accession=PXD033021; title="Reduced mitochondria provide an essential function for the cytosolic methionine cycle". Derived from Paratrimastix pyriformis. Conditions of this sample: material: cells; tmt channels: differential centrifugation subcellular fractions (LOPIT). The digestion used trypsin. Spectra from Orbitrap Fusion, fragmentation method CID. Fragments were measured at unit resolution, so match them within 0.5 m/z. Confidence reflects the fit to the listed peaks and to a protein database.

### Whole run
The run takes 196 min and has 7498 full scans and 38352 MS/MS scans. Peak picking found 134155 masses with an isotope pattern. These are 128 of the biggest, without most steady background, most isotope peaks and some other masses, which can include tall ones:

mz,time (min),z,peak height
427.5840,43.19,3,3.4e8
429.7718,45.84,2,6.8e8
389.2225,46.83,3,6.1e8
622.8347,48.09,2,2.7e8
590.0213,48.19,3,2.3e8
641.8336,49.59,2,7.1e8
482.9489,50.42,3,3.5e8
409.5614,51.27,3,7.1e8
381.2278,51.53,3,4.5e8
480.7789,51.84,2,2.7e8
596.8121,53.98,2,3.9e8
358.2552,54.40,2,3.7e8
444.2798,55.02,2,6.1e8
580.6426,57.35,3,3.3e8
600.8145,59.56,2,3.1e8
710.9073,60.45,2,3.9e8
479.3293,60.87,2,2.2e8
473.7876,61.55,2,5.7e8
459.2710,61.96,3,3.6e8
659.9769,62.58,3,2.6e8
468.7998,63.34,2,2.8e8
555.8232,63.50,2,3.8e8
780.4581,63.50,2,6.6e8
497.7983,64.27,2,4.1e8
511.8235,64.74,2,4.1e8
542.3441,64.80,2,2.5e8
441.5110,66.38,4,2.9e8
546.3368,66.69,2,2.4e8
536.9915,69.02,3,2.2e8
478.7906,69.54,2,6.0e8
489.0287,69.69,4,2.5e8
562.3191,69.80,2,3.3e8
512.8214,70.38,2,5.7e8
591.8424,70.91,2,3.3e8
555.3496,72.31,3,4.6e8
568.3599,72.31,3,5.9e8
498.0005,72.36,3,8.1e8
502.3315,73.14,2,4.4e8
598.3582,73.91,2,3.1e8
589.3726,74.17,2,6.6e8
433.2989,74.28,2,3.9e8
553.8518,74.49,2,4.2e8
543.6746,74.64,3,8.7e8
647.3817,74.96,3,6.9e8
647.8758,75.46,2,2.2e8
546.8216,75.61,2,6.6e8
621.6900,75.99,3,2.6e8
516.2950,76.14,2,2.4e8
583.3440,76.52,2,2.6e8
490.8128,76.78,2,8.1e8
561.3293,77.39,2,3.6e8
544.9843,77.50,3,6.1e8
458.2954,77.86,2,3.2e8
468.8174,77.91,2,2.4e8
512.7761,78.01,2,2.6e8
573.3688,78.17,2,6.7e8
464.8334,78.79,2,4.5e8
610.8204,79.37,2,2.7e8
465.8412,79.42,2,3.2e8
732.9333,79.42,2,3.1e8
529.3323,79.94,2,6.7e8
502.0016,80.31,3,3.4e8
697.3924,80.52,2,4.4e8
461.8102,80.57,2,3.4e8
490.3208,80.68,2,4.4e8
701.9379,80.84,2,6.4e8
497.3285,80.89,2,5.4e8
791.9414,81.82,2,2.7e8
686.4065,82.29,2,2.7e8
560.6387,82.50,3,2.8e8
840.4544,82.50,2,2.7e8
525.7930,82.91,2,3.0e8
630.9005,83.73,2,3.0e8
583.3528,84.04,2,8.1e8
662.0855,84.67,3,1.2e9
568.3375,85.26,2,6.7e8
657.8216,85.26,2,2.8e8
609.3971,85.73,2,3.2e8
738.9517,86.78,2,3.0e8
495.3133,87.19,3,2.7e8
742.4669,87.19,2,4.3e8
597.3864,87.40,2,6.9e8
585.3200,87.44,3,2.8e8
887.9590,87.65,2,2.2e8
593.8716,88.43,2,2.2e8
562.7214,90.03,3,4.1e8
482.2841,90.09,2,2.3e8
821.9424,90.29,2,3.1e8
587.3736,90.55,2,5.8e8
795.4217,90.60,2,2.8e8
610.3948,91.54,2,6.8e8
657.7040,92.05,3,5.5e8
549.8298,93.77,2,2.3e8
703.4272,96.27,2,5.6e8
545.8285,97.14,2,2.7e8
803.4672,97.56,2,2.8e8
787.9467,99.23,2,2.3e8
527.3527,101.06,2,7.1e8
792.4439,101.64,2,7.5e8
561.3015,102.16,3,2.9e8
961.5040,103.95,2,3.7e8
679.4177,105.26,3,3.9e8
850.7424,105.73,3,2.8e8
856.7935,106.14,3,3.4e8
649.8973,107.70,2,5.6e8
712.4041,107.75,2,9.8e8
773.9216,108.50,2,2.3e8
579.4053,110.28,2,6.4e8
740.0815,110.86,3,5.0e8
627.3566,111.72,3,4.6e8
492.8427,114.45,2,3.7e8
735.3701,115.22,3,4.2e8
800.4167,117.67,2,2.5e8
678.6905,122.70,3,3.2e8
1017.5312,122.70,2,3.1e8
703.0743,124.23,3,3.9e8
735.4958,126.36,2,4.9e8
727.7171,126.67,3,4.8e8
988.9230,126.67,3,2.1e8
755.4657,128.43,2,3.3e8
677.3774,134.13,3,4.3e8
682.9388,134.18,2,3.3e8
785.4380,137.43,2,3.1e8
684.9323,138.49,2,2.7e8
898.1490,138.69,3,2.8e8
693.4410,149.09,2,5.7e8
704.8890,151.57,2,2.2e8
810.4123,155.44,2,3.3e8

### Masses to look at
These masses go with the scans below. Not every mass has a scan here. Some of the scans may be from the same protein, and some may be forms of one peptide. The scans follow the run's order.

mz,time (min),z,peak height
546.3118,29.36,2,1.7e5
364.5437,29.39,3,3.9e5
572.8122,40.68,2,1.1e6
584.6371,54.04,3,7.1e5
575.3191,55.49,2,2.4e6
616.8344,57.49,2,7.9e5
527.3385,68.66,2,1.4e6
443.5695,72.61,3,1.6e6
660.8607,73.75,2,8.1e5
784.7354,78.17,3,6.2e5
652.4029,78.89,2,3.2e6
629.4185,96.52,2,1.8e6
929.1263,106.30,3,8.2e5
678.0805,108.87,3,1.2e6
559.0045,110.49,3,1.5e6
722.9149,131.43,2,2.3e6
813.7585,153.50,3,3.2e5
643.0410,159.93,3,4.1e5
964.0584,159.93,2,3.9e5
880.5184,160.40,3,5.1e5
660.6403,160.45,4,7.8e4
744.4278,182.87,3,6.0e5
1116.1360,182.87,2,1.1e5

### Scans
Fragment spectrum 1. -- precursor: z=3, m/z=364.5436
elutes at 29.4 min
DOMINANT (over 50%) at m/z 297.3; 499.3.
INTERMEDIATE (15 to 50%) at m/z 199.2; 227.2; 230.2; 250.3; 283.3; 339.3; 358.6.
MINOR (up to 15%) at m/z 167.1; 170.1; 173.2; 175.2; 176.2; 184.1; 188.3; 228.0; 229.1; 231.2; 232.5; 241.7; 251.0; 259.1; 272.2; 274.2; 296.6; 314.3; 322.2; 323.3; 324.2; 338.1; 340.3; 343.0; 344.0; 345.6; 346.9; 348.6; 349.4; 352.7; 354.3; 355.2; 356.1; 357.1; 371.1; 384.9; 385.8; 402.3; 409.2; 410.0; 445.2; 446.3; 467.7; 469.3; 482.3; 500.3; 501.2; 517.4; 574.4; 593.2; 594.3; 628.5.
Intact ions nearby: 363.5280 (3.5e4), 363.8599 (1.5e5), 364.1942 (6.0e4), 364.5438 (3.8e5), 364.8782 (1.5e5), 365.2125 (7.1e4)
Peptide matches:
1) (tmt)-HPEPQVR: 0.90
Source protein: Uncharacterized protein (PAPYR_1802, A0ABQ8US66)
Ion assignments:
  175.2 y1
  402.3 y3
  499.3 y4
  250.3 y4++
  628.5 y5
  184.1 b1++
  593.2 b3
  297.3 b3++
  354.3 y6-H2O++
  339.3 a1
  358.6 prec-H2O+++
  500.3 y4 iso1
  594.3 b3 iso1

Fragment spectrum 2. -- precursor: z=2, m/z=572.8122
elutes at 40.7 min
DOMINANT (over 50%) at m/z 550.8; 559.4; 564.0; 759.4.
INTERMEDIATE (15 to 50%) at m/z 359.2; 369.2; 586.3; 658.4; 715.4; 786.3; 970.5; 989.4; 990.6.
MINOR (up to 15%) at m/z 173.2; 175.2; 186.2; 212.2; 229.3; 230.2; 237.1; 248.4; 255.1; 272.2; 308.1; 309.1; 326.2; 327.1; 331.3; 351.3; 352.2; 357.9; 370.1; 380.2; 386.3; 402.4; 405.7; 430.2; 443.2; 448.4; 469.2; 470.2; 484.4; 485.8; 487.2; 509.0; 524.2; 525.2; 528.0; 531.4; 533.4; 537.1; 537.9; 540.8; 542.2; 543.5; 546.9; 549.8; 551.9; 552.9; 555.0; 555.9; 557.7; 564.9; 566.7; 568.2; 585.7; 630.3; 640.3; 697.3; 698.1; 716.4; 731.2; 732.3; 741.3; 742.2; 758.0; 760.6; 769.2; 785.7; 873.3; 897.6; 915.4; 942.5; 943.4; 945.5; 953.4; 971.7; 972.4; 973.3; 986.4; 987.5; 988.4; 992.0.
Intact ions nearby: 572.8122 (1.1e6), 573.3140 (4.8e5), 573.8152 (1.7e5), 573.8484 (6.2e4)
Peptide matches:
1) (tmt)-EAEVTPNR: 0.99
Source protein: ARM repeat superfamily protein (PAPYR_868, A0ABQ8UY07)
Ion assignments:
  175.2 y1
  386.3 y3
  487.2 y4
  586.3 y5
  715.4 y6
  786.3 y7
  359.2 b1
  430.2 b2
  559.4 b3
  658.4 b4
  759.4 b5
  970.5 b7
  272.2 y2-NH3
  369.2 y3-NH3
  469.2 y4-H2O
  470.2 y4-NH3
  697.3 y6-H2O
  741.3 b5-H2O
  331.3 a1
  402.4 a2
  531.4 a3
  942.5 a7
  564.0 prec-H2O++
  370.1 y3-NH3 iso1
  716.4 y6 iso1
  742.2 b5-H2O iso1
  760.6 b5 iso1
  971.7 b7 iso1

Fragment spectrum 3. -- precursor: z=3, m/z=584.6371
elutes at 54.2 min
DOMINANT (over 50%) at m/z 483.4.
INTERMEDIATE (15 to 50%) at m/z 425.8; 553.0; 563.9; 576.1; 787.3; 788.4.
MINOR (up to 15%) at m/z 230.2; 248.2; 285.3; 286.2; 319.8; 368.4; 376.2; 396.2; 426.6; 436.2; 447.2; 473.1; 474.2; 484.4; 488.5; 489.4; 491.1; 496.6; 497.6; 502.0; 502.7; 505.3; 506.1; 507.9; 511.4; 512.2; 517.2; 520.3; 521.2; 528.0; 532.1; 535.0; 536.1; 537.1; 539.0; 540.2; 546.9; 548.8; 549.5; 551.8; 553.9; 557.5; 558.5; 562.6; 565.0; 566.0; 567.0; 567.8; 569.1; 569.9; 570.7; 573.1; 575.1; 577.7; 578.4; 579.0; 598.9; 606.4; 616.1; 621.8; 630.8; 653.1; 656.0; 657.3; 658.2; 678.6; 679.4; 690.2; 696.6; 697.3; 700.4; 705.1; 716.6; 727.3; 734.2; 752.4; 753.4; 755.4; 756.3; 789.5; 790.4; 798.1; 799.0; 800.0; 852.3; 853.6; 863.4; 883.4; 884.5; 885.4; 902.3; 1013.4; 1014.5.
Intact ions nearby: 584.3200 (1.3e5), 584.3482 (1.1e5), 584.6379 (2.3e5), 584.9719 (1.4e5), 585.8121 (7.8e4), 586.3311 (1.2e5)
Peptide matches:
1) (tmt)-RFSDDDPDQAK(tmt): 0.80
Source protein: ARM repeat superfamily protein (PAPYR_868, A0ABQ8UY07), if the peptide is right
Ion assignments:
  376.2 y1
  787.3 y5
  567.0 y8++
  368.4 b4++
  425.8 b5++
  483.4 b6++
  884.5 y6-H2O
  885.4 y6-H2O iso1

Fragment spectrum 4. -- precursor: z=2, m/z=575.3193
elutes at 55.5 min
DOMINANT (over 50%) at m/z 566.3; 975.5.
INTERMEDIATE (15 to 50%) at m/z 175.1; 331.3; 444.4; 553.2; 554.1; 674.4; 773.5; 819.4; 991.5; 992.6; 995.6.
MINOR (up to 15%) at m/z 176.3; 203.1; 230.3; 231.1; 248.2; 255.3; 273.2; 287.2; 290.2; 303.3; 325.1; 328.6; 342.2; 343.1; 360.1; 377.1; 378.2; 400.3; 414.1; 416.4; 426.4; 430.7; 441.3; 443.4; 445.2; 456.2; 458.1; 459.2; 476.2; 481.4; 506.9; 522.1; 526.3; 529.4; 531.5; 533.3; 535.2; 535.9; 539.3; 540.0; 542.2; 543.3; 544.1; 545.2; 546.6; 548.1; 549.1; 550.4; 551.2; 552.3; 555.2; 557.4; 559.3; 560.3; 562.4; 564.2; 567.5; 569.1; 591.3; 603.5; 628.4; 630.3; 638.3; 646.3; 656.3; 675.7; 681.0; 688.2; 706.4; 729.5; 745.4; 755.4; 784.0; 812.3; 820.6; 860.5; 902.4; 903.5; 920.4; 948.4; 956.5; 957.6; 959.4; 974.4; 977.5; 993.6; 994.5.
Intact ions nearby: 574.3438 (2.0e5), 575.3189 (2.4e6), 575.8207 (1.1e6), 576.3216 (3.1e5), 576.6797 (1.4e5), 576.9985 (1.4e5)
Peptide matches:
1) (tmt)-TLETVSDR: 0.99
Source protein: Uncharacterized protein (PAPYR_1802, A0ABQ8US66)
Ion assignments:
  175.1 y1
  290.2 y2
  377.1 y3
  476.2 y4
  706.4 y6
  819.4 y7
  331.3 b1
  444.4 b2
  674.4 b4
  773.5 b5
  860.5 b6
  975.5 b7
  273.2 y2-NH3
  360.1 y3-NH3
  559.3 y5-H2O
  560.3 y5-NH3
  426.4 b2-H2O
  656.3 b4-H2O
  957.6 b7-H2O
  303.3 a1
  416.4 a2
  545.2 a3
  566.3 prec-H2O++
  445.2 b2 iso1

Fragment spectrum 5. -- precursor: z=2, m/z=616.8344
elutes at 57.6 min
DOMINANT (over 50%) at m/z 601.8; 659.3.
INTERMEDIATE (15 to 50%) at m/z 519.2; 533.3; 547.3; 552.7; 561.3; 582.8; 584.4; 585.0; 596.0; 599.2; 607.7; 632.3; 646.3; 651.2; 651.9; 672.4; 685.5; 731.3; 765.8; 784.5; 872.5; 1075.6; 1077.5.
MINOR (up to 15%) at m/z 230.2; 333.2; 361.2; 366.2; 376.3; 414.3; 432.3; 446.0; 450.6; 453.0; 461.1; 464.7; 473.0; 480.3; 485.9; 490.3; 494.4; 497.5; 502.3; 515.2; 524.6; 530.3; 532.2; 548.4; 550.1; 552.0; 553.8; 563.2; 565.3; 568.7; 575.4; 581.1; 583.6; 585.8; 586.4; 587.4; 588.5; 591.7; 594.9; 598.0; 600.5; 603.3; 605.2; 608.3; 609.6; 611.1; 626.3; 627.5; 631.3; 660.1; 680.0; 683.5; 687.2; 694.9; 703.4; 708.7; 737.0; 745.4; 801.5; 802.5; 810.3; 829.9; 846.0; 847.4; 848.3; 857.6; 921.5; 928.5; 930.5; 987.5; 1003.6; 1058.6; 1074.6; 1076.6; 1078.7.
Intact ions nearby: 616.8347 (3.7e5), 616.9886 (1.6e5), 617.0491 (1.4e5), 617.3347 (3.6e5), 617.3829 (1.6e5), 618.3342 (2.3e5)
Peptide matches:
1) (tmt)-MAEAVAQGAR: 0.99
Source protein: p-benzoquinone reductase (PAPYR_3704, A0ABQ8UPC5)
Ion assignments:
  502.3 y5
  672.4 y7
  801.5 y8
  872.5 y9
  361.2 b1
  432.3 b2
  561.3 b3
  632.3 b4
  731.3 b5
  802.5 b6
  930.5 b7
  987.5 b8
  1058.6 b9
  333.2 a1
  533.3 a3
  703.4 a5
  784.5 b6-H2O or y8-NH3
  607.7 prec-H2O++

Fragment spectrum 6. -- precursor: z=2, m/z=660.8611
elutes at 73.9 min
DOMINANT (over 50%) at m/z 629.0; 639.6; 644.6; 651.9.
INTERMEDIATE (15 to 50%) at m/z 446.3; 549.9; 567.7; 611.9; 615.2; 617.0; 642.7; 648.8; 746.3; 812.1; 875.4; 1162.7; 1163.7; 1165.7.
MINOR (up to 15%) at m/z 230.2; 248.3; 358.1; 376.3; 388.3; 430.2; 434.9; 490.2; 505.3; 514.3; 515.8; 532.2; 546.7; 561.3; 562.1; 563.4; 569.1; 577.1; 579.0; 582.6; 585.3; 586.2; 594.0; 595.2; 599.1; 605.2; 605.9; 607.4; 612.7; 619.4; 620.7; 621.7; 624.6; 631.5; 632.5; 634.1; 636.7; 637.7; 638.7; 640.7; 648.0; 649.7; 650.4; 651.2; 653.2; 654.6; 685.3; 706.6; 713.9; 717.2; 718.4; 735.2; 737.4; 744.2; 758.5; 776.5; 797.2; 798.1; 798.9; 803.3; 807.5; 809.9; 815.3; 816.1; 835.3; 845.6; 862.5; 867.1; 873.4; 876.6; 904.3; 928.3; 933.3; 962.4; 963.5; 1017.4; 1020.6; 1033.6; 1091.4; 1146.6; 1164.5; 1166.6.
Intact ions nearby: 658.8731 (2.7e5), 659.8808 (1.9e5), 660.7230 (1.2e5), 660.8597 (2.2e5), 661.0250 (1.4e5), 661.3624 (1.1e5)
Peptide matches:
1) (tmt)-ASAGVMEASLR: 0.90
Source protein: Dipeptidyl peptidase 1 (PAPYR_3693, A0ABQ8UM83)
Ion assignments:
  446.3 y4
  862.5 y8
  933.3 y9
  1020.6 y10
  388.3 b2
  615.2 b5
  746.3 b6
  875.4 b7
  1033.6 b9
  1146.6 b10
  358.1 y3-NH3
  928.3 b8-H2O
  651.9 prec-H2O++

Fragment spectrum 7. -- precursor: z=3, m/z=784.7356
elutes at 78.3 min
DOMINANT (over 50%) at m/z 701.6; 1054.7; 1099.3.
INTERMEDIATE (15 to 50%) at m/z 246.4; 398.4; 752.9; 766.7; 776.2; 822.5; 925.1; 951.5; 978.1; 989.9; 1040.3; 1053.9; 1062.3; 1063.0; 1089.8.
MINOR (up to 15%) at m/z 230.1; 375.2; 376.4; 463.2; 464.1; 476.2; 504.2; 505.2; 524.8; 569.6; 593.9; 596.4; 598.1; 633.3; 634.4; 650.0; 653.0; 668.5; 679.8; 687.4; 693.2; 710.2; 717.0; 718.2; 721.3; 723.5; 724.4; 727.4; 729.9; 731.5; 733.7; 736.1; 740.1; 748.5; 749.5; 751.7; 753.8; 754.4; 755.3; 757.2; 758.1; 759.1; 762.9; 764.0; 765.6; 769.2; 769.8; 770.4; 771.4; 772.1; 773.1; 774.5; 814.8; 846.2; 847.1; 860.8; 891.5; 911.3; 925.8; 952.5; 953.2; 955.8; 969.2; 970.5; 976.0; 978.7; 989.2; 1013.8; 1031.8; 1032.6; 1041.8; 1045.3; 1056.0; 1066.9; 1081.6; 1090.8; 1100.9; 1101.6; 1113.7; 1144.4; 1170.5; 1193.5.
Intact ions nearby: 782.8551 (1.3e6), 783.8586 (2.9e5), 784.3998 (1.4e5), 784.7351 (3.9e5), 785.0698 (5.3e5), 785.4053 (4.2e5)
Peptide matches:
1) (tmt)-PAPTPEEIQLREEEEEAR: 0.99
Source protein: ARM repeat superfamily protein (PAPYR_868, A0ABQ8UY07)
Ion assignments:
  246.4 y2
  375.2 y3
  504.2 y4
  633.3 y5
  891.5 y7
  701.6 y11++
  978.1 y16++
  1013.8 y17++
  398.4 b2
  596.4 b4
  822.5 b6
  951.5 b7
  731.5 b11++
  925.1 b14++
  989.9 b15++
  1053.9 b16++
  1089.8 b17++
  969.2 y16-H2O++
  505.2 y4 iso1
  952.5 b7 iso1

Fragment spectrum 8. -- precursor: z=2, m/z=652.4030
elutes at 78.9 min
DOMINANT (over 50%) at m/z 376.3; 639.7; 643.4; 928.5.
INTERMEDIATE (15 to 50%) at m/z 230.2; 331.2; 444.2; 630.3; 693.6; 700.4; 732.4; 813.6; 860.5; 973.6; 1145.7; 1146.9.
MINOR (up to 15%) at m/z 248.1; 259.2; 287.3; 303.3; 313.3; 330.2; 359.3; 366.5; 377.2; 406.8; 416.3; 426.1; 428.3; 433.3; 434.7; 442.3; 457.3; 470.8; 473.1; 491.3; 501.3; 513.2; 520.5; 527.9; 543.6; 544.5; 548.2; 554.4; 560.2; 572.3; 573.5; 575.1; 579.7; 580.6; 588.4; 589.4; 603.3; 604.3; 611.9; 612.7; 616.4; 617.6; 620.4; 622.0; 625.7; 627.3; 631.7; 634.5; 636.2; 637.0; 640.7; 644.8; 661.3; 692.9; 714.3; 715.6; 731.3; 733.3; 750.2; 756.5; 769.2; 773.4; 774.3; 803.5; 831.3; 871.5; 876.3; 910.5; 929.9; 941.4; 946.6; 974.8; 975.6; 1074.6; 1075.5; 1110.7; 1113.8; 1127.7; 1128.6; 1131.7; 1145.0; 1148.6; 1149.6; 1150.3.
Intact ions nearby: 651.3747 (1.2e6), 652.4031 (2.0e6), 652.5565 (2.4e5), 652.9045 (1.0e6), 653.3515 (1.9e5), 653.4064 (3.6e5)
Peptide matches:
1) (tmt)-TLGAQLDK(tmt): 0.99
Source protein: Uncharacterized protein (PAPYR_1802, A0ABQ8US66)
Ion assignments:
  376.3 y1
  491.3 y2
  604.3 y3
  732.4 y4
  803.5 y5
  860.5 y6
  973.6 y7
  331.2 b1
  444.2 b2
  501.3 b3
  572.3 b4
  700.4 b5
  813.6 b6
  928.5 b7
  359.3 y1-NH3
  554.4 b4-H2O
  910.5 b7-H2O
  303.3 a1
  416.3 a2
  643.4 prec-H2O++
  377.2 y1 iso1
  733.3 y4 iso1

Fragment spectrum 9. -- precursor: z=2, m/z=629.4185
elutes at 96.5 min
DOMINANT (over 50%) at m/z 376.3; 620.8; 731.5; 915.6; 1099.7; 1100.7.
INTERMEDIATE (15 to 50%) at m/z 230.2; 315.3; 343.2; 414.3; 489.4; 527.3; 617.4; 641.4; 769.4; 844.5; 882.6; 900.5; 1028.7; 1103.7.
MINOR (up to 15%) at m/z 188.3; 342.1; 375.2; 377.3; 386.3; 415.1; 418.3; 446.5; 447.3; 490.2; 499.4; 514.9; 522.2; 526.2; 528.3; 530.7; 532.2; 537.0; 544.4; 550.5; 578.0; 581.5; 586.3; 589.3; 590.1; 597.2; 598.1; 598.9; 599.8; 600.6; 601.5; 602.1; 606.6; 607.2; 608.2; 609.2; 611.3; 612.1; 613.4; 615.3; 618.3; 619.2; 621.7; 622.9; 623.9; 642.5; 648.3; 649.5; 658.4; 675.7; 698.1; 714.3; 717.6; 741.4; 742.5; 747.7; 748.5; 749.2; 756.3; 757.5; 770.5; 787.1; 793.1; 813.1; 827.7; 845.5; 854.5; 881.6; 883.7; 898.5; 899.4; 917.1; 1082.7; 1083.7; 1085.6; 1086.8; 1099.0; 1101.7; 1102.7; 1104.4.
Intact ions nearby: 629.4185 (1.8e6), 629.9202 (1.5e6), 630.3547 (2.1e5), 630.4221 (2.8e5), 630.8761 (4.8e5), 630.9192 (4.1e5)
Peptide matches:
1) (tmt)-LALNQLK(tmt): 0.99
Source protein: Uncharacterized protein (PAPYR_1802, A0ABQ8US66)
Ion assignments:
  376.3 y1
  489.4 y2
  617.4 y3
  731.5 y4
  844.5 y5
  915.6 y6
  343.2 b1
  414.3 b2
  527.3 b3
  641.4 b4
  769.4 b5
  882.6 b6
  898.5 y6-NH3
  315.3 a1
  386.3 a2
  499.4 a3
  613.4 a4
  620.8 prec-H2O++
  377.3 y1 iso1
  490.2 y2 iso1
  528.3 b3 iso1
  618.3 y3 iso1
  642.5 b4 iso1
  770.5 b5 iso1
  845.5 y5 iso1
  883.7 b6 iso1
  899.4 y6-NH3 iso1

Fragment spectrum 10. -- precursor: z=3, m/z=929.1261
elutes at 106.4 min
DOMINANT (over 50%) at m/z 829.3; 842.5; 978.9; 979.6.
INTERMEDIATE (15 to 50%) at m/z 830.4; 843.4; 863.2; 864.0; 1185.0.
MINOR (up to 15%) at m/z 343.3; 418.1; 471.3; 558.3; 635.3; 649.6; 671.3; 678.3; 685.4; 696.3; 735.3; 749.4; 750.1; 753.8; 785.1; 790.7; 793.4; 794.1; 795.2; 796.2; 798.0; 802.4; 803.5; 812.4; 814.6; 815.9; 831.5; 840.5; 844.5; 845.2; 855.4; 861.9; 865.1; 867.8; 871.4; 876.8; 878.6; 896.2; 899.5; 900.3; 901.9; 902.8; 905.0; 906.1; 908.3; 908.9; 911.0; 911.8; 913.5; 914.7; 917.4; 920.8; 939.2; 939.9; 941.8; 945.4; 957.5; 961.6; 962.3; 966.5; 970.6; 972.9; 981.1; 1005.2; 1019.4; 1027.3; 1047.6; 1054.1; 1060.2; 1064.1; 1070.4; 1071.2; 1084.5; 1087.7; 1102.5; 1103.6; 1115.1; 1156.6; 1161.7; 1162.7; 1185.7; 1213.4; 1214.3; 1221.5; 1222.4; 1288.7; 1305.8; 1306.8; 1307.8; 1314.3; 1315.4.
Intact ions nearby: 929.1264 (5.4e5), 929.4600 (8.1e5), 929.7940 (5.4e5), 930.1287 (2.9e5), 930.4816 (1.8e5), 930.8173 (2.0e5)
Peptide matches:
1) (tmt)-LQSLMERPLAEADGTDPQADQDR: 0.99
Source protein: Uncharacterized protein (PAPYR_1802, A0ABQ8US66)
Ion assignments:
  418.1 y3
  829.3 y7
  1102.5 y10
  343.3 b1
  471.3 b2
  558.3 b3
  802.4 b5
  1087.7 b7
  842.5 b13++
  978.9 b16++
  1185.0 b20++
  830.4 y7 iso1
  1103.6 y10 iso1

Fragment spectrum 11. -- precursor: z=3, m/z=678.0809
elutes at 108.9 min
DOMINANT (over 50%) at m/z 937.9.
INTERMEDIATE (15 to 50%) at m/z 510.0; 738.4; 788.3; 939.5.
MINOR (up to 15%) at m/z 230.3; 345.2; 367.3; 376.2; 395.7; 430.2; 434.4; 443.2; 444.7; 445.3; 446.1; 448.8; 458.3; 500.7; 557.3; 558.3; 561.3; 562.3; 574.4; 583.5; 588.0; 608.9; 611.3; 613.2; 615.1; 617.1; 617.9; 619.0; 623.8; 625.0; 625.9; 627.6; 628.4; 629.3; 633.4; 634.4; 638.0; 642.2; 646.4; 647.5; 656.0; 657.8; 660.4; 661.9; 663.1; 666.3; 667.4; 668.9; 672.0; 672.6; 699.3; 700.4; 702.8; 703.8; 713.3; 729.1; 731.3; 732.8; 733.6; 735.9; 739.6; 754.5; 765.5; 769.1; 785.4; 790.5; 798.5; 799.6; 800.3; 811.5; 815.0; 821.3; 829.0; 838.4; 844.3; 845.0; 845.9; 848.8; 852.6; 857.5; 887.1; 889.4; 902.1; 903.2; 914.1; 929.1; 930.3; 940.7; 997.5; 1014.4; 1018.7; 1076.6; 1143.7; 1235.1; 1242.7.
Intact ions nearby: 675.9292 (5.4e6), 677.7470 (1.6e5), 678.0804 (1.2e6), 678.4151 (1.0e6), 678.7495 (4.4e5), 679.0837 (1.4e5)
Peptide matches:
1) (tmt)-DLVAAVSEEVGK(tmt)K(tmt): 0.99
Source protein: Uncharacterized protein (PAPYR_1802, A0ABQ8US66)
Ion assignments:
  376.2 y1
  790.5 y3
  889.4 y4
  1018.7 y5
  510.0 y5++
  574.4 y6++
  617.9 y7++
  667.4 y8++
  702.8 y9++
  738.4 y10++
  788.3 y11++
  844.3 y12++
  345.2 b1
  458.3 b2
  557.3 b3
  628.4 b4
  699.3 b5
  798.5 b6
  1014.4 b8
  1143.7 b9
  1242.7 b10
  829.0 b12++
  430.2 a2
  445.3 y4++ or y8+++
  558.3 b3 iso1
  629.3 b4 iso1
  700.4 b5 iso1
  799.6 b6 iso1

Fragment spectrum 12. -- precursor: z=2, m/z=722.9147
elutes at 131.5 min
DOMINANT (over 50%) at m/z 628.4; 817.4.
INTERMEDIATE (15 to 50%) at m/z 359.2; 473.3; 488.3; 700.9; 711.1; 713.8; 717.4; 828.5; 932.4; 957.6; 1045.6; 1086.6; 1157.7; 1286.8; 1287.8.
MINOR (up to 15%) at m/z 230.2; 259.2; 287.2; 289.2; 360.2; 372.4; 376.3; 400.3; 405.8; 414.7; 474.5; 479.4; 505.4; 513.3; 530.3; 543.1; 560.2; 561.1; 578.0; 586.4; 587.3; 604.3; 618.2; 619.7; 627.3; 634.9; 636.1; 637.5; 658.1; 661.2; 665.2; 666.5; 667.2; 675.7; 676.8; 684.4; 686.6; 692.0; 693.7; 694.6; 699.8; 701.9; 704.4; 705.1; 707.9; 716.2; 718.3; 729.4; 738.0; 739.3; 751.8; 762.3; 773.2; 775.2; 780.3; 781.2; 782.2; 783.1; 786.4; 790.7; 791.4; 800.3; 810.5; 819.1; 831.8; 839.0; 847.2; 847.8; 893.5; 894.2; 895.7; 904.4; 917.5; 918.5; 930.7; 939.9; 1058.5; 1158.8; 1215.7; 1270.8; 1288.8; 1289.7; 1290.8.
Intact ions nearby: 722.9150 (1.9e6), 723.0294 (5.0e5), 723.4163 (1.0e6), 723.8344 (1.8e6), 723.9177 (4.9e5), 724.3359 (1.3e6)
Peptide matches:
1) (tmt)-GILDTVEEAIR: 0.99
Source protein: Uncharacterized protein (PAPYR_1802, A0ABQ8US66)
Ion assignments:
  359.2 y3
  488.3 y4
  817.4 y7
  932.4 y8
  1045.6 y9
  287.2 b1
  400.3 b2
  513.3 b3
  628.4 b4
  729.4 b5
  828.5 b6
  957.6 b7
  1086.6 b8
  1157.7 b9
  1270.8 b10
  810.5 b6-H2O
  259.2 a1
  372.4 a2
  713.8 prec-H2O++
  1158.8 b9 iso1

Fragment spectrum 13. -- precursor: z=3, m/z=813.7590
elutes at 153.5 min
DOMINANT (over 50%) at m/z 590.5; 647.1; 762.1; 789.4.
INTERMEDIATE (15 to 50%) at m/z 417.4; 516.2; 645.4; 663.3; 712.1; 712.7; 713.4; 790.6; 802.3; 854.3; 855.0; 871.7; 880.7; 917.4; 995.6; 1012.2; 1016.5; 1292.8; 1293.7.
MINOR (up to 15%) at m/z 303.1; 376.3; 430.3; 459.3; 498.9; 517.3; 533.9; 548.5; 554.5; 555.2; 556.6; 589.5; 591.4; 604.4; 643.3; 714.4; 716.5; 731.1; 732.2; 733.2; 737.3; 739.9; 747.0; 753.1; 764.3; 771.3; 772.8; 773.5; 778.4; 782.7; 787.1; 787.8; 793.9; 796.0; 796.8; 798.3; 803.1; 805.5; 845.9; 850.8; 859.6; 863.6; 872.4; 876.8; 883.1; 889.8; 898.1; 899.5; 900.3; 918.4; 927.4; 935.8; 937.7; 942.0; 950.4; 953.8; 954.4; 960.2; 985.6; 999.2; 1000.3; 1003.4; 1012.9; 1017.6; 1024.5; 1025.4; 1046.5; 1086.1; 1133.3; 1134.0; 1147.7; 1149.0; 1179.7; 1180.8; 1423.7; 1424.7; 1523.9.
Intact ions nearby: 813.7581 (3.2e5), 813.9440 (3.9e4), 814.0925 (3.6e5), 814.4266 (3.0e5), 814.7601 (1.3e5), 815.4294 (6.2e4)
Peptide matches:
1) (tmt)-LYC(cam)SEILAIMVQGSEVNQR: 0.99
Source protein: ARM repeat superfamily protein (PAPYR_868, A0ABQ8UY07)
Ion assignments:
  303.1 y2
  417.4 y3
  516.2 y4
  645.4 y5
  732.2 y6
  789.4 y7
  917.4 y8
  1016.5 y9
  1147.7 y10
  995.6 b6
  1179.7 b8
  590.5 b8++
  1292.8 b9
  647.1 b9++
  1423.7 b10
  712.7 b10++
  762.1 b11++
  898.1 b14++
  1012.2 b16++
  1133.3 b18++
  899.5 y8-H2O
  953.8 b15-H2O++
  854.3 b13++ or a5
  517.3 y4 iso1
  733.2 y6 iso1
  918.4 y8 iso1
  1017.6 y9 iso1
  1293.7 b9 iso1

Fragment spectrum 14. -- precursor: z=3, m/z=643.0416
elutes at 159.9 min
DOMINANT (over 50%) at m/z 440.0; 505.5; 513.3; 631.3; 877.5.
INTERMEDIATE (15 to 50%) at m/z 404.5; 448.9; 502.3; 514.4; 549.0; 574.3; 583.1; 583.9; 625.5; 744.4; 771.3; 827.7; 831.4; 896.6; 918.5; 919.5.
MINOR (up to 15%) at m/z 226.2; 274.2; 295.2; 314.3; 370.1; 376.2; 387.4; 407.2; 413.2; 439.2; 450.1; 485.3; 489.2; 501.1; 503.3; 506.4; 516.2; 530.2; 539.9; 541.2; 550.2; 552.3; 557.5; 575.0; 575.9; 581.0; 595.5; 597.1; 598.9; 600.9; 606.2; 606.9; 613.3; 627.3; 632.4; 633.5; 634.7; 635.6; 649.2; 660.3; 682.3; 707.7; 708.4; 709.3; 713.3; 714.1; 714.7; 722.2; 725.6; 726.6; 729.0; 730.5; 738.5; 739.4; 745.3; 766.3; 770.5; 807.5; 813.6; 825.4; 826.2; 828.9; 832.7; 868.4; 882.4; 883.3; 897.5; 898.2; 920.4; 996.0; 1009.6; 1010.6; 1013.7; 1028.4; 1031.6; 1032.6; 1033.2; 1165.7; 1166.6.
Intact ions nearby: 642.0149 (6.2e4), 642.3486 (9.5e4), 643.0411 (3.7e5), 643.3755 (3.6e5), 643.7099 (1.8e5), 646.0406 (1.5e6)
Peptide matches:
1) (tmt)-LGIPQSALSSLEDLVR: 0.99
Source protein: Uncharacterized protein (PAPYR_1802, A0ABQ8US66)
Ion assignments:
  274.2 y2
  502.3 y4
  631.3 y5
  744.4 y6
  831.4 y7
  918.5 y8
  1031.6 y9
  516.2 y9++
  595.5 y11++
  513.3 b3
  738.5 b5
  825.4 b6
  896.6 b7
  448.9 b7++
  1009.6 b8
  505.5 b8++
  549.0 b9++
  771.3 b13++
  827.7 b14++
  877.5 b15++
  613.3 y5-H2O
  807.5 b6-H2O
  539.9 b9-H2O++
  1165.7 b10-H2O
  503.3 y4 iso1
  514.4 b3 iso1
  632.4 y5 iso1
  739.4 b5 iso1
  897.5 b7 iso1
  919.5 y8 iso1
  1010.6 b8 iso1
  1032.6 y9 iso1

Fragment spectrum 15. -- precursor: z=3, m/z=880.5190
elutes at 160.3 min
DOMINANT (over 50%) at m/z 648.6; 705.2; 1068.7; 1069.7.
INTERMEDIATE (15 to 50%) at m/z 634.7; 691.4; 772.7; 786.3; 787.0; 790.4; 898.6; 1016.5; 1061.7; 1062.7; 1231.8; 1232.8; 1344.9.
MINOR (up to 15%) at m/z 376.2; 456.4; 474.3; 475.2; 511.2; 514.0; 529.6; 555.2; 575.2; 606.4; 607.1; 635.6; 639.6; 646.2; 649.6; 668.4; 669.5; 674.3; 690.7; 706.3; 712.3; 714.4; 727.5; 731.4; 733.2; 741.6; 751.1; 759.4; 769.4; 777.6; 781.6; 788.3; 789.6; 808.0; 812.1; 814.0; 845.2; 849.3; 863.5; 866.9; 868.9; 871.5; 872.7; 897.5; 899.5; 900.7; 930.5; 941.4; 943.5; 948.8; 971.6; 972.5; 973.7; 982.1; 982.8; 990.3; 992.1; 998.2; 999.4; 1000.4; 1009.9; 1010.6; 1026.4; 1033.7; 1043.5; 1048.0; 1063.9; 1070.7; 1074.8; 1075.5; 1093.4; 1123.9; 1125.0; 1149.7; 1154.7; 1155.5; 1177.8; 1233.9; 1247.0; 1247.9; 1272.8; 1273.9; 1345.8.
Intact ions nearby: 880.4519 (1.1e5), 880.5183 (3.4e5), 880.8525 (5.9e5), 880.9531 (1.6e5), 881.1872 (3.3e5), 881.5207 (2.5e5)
Peptide matches:
1) (tmt)-LLVLTEYPHLYPVLLETGALR: 0.99
Source protein: ARM repeat superfamily protein (PAPYR_868, A0ABQ8UY07)
Ion assignments:
  971.6 y9
  1068.7 y10
  1231.8 y11
  1344.9 y12
  790.4 y14++
  871.5 y15++
  456.4 b2
  898.6 b6
  1061.7 b7
  648.6 b9++
  705.2 b10++
  786.3 b11++
  741.6 y13++ or a5
  899.5 b6 iso1
  1062.7 b7 iso1
  1069.7 y10 iso1
  1232.8 y11 iso1
  1345.8 y12 iso1

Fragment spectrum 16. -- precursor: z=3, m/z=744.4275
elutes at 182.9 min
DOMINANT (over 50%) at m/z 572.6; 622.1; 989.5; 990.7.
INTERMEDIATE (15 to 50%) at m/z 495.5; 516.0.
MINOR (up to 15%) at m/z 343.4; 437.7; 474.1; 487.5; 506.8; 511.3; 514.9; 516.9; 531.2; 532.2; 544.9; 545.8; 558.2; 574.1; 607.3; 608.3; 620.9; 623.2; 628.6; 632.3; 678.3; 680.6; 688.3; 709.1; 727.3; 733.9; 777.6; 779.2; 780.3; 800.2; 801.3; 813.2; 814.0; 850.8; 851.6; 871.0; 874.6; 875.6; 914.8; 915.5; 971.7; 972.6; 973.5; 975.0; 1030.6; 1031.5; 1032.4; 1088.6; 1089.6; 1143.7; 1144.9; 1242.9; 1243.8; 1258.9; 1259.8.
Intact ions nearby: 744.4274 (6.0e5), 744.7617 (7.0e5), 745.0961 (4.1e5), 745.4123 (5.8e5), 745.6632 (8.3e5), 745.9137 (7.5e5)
Peptide matches:
1) (tmt)-LPASEFVGLVPLFTGALDR: 0.99
Source protein: Uncharacterized protein (PAPYR_1802, A0ABQ8US66)
Ion assignments:
  474.1 y4
  531.2 y5
  632.3 y6
  779.2 y7
  989.5 y9
  495.5 y9++
  1088.6 y10
  544.9 y10++
  973.5 b7
  1030.6 b8
  516.0 b8++
  1143.7 b9
  572.6 b9++
  622.1 b10++
  971.7 b17++
  620.9 y12-H2O++
  532.2 y5 iso1
  780.3 y7 iso1
  1031.5 b8 iso1
  1089.6 y10 iso1
  1144.9 b9 iso1

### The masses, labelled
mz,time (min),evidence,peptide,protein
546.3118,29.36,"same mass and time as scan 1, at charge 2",(tmt)-HPEPQVR,Uncharacterized protein (A0ABQ8US66)
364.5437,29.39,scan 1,(tmt)-HPEPQVR,Uncharacterized protein (A0ABQ8US66)
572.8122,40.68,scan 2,(tmt)-EAEVTPNR,ARM repeat superfamily protein (A0ABQ8UY07)
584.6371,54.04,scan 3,(tmt)-RFSDDDPDQAK(tmt) (uncertain),"ARM repeat superfamily protein (A0ABQ8UY07), if the peptide is right"
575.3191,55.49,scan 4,(tmt)-TLETVSDR,Uncharacterized protein (A0ABQ8US66)
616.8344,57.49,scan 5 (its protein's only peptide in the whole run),(tmt)-MAEAVAQGAR,p-benzoquinone reductase (A0ABQ8UPC5) (rests on one peptide)
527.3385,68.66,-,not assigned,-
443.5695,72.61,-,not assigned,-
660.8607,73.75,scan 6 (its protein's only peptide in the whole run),(tmt)-ASAGVMEASLR,Dipeptidyl peptidase 1 (A0ABQ8UM83) (rests on one peptide)
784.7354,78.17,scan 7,(tmt)-PAPTPEEIQLREEEEEAR,ARM repeat superfamily protein (A0ABQ8UY07)
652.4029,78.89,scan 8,(tmt)-TLGAQLDK(tmt),Uncharacterized protein (A0ABQ8US66)
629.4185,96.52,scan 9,(tmt)-LALNQLK(tmt),Uncharacterized protein (A0ABQ8US66)
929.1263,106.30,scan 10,(tmt)-LQSLMERPLAEADGTDPQADQDR,Uncharacterized protein (A0ABQ8US66)
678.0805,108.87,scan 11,(tmt)-DLVAAVSEEVGK(tmt)K(tmt),Uncharacterized protein (A0ABQ8US66)
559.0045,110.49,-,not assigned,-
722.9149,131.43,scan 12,(tmt)-GILDTVEEAIR,Uncharacterized protein (A0ABQ8US66)
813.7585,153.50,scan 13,(tmt)-LYC(cam)SEILAIMVQGSEVNQR,ARM repeat superfamily protein (A0ABQ8UY07)
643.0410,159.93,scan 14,(tmt)-LGIPQSALSSLEDLVR,Uncharacterized protein (A0ABQ8US66)
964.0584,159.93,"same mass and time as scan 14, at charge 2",(tmt)-LGIPQSALSSLEDLVR,Uncharacterized protein (A0ABQ8US66)
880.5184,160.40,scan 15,(tmt)-LLVLTEYPHLYPVLLETGALR,ARM repeat superfamily protein (A0ABQ8UY07)
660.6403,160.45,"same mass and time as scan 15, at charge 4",(tmt)-LLVLTEYPHLYPVLLETGALR,ARM repeat superfamily protein (A0ABQ8UY07)
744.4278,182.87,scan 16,(tmt)-LPASEFVGLVPLFTGALDR,Uncharacterized protein (A0ABQ8US66)
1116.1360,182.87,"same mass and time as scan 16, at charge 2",(tmt)-LPASEFVGLVPLFTGALDR,Uncharacterized protein (A0ABQ8US66)

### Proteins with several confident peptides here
- Scans 1, 4, 8, 9, 10, 11, 12, 14 and 16: 9 peptides of Uncharacterized protein (PAPYR_1802, A0ABQ8US66). These scans cover residues 833-839, 1071-1093, 1587-1605, 2212-2218, 2269-2279, 2589-2596, 2821-2828, 3228-3243 and 3571-3583 of its 9875 residues.
- Scans 2, 7, 13 and 15: 4 peptides of ARM repeat superfamily protein (PAPYR_868, A0ABQ8UY07). These scans cover residues 69-86, 152-172 and 280-306 of its 589 residues. Scan 3 may belong here too.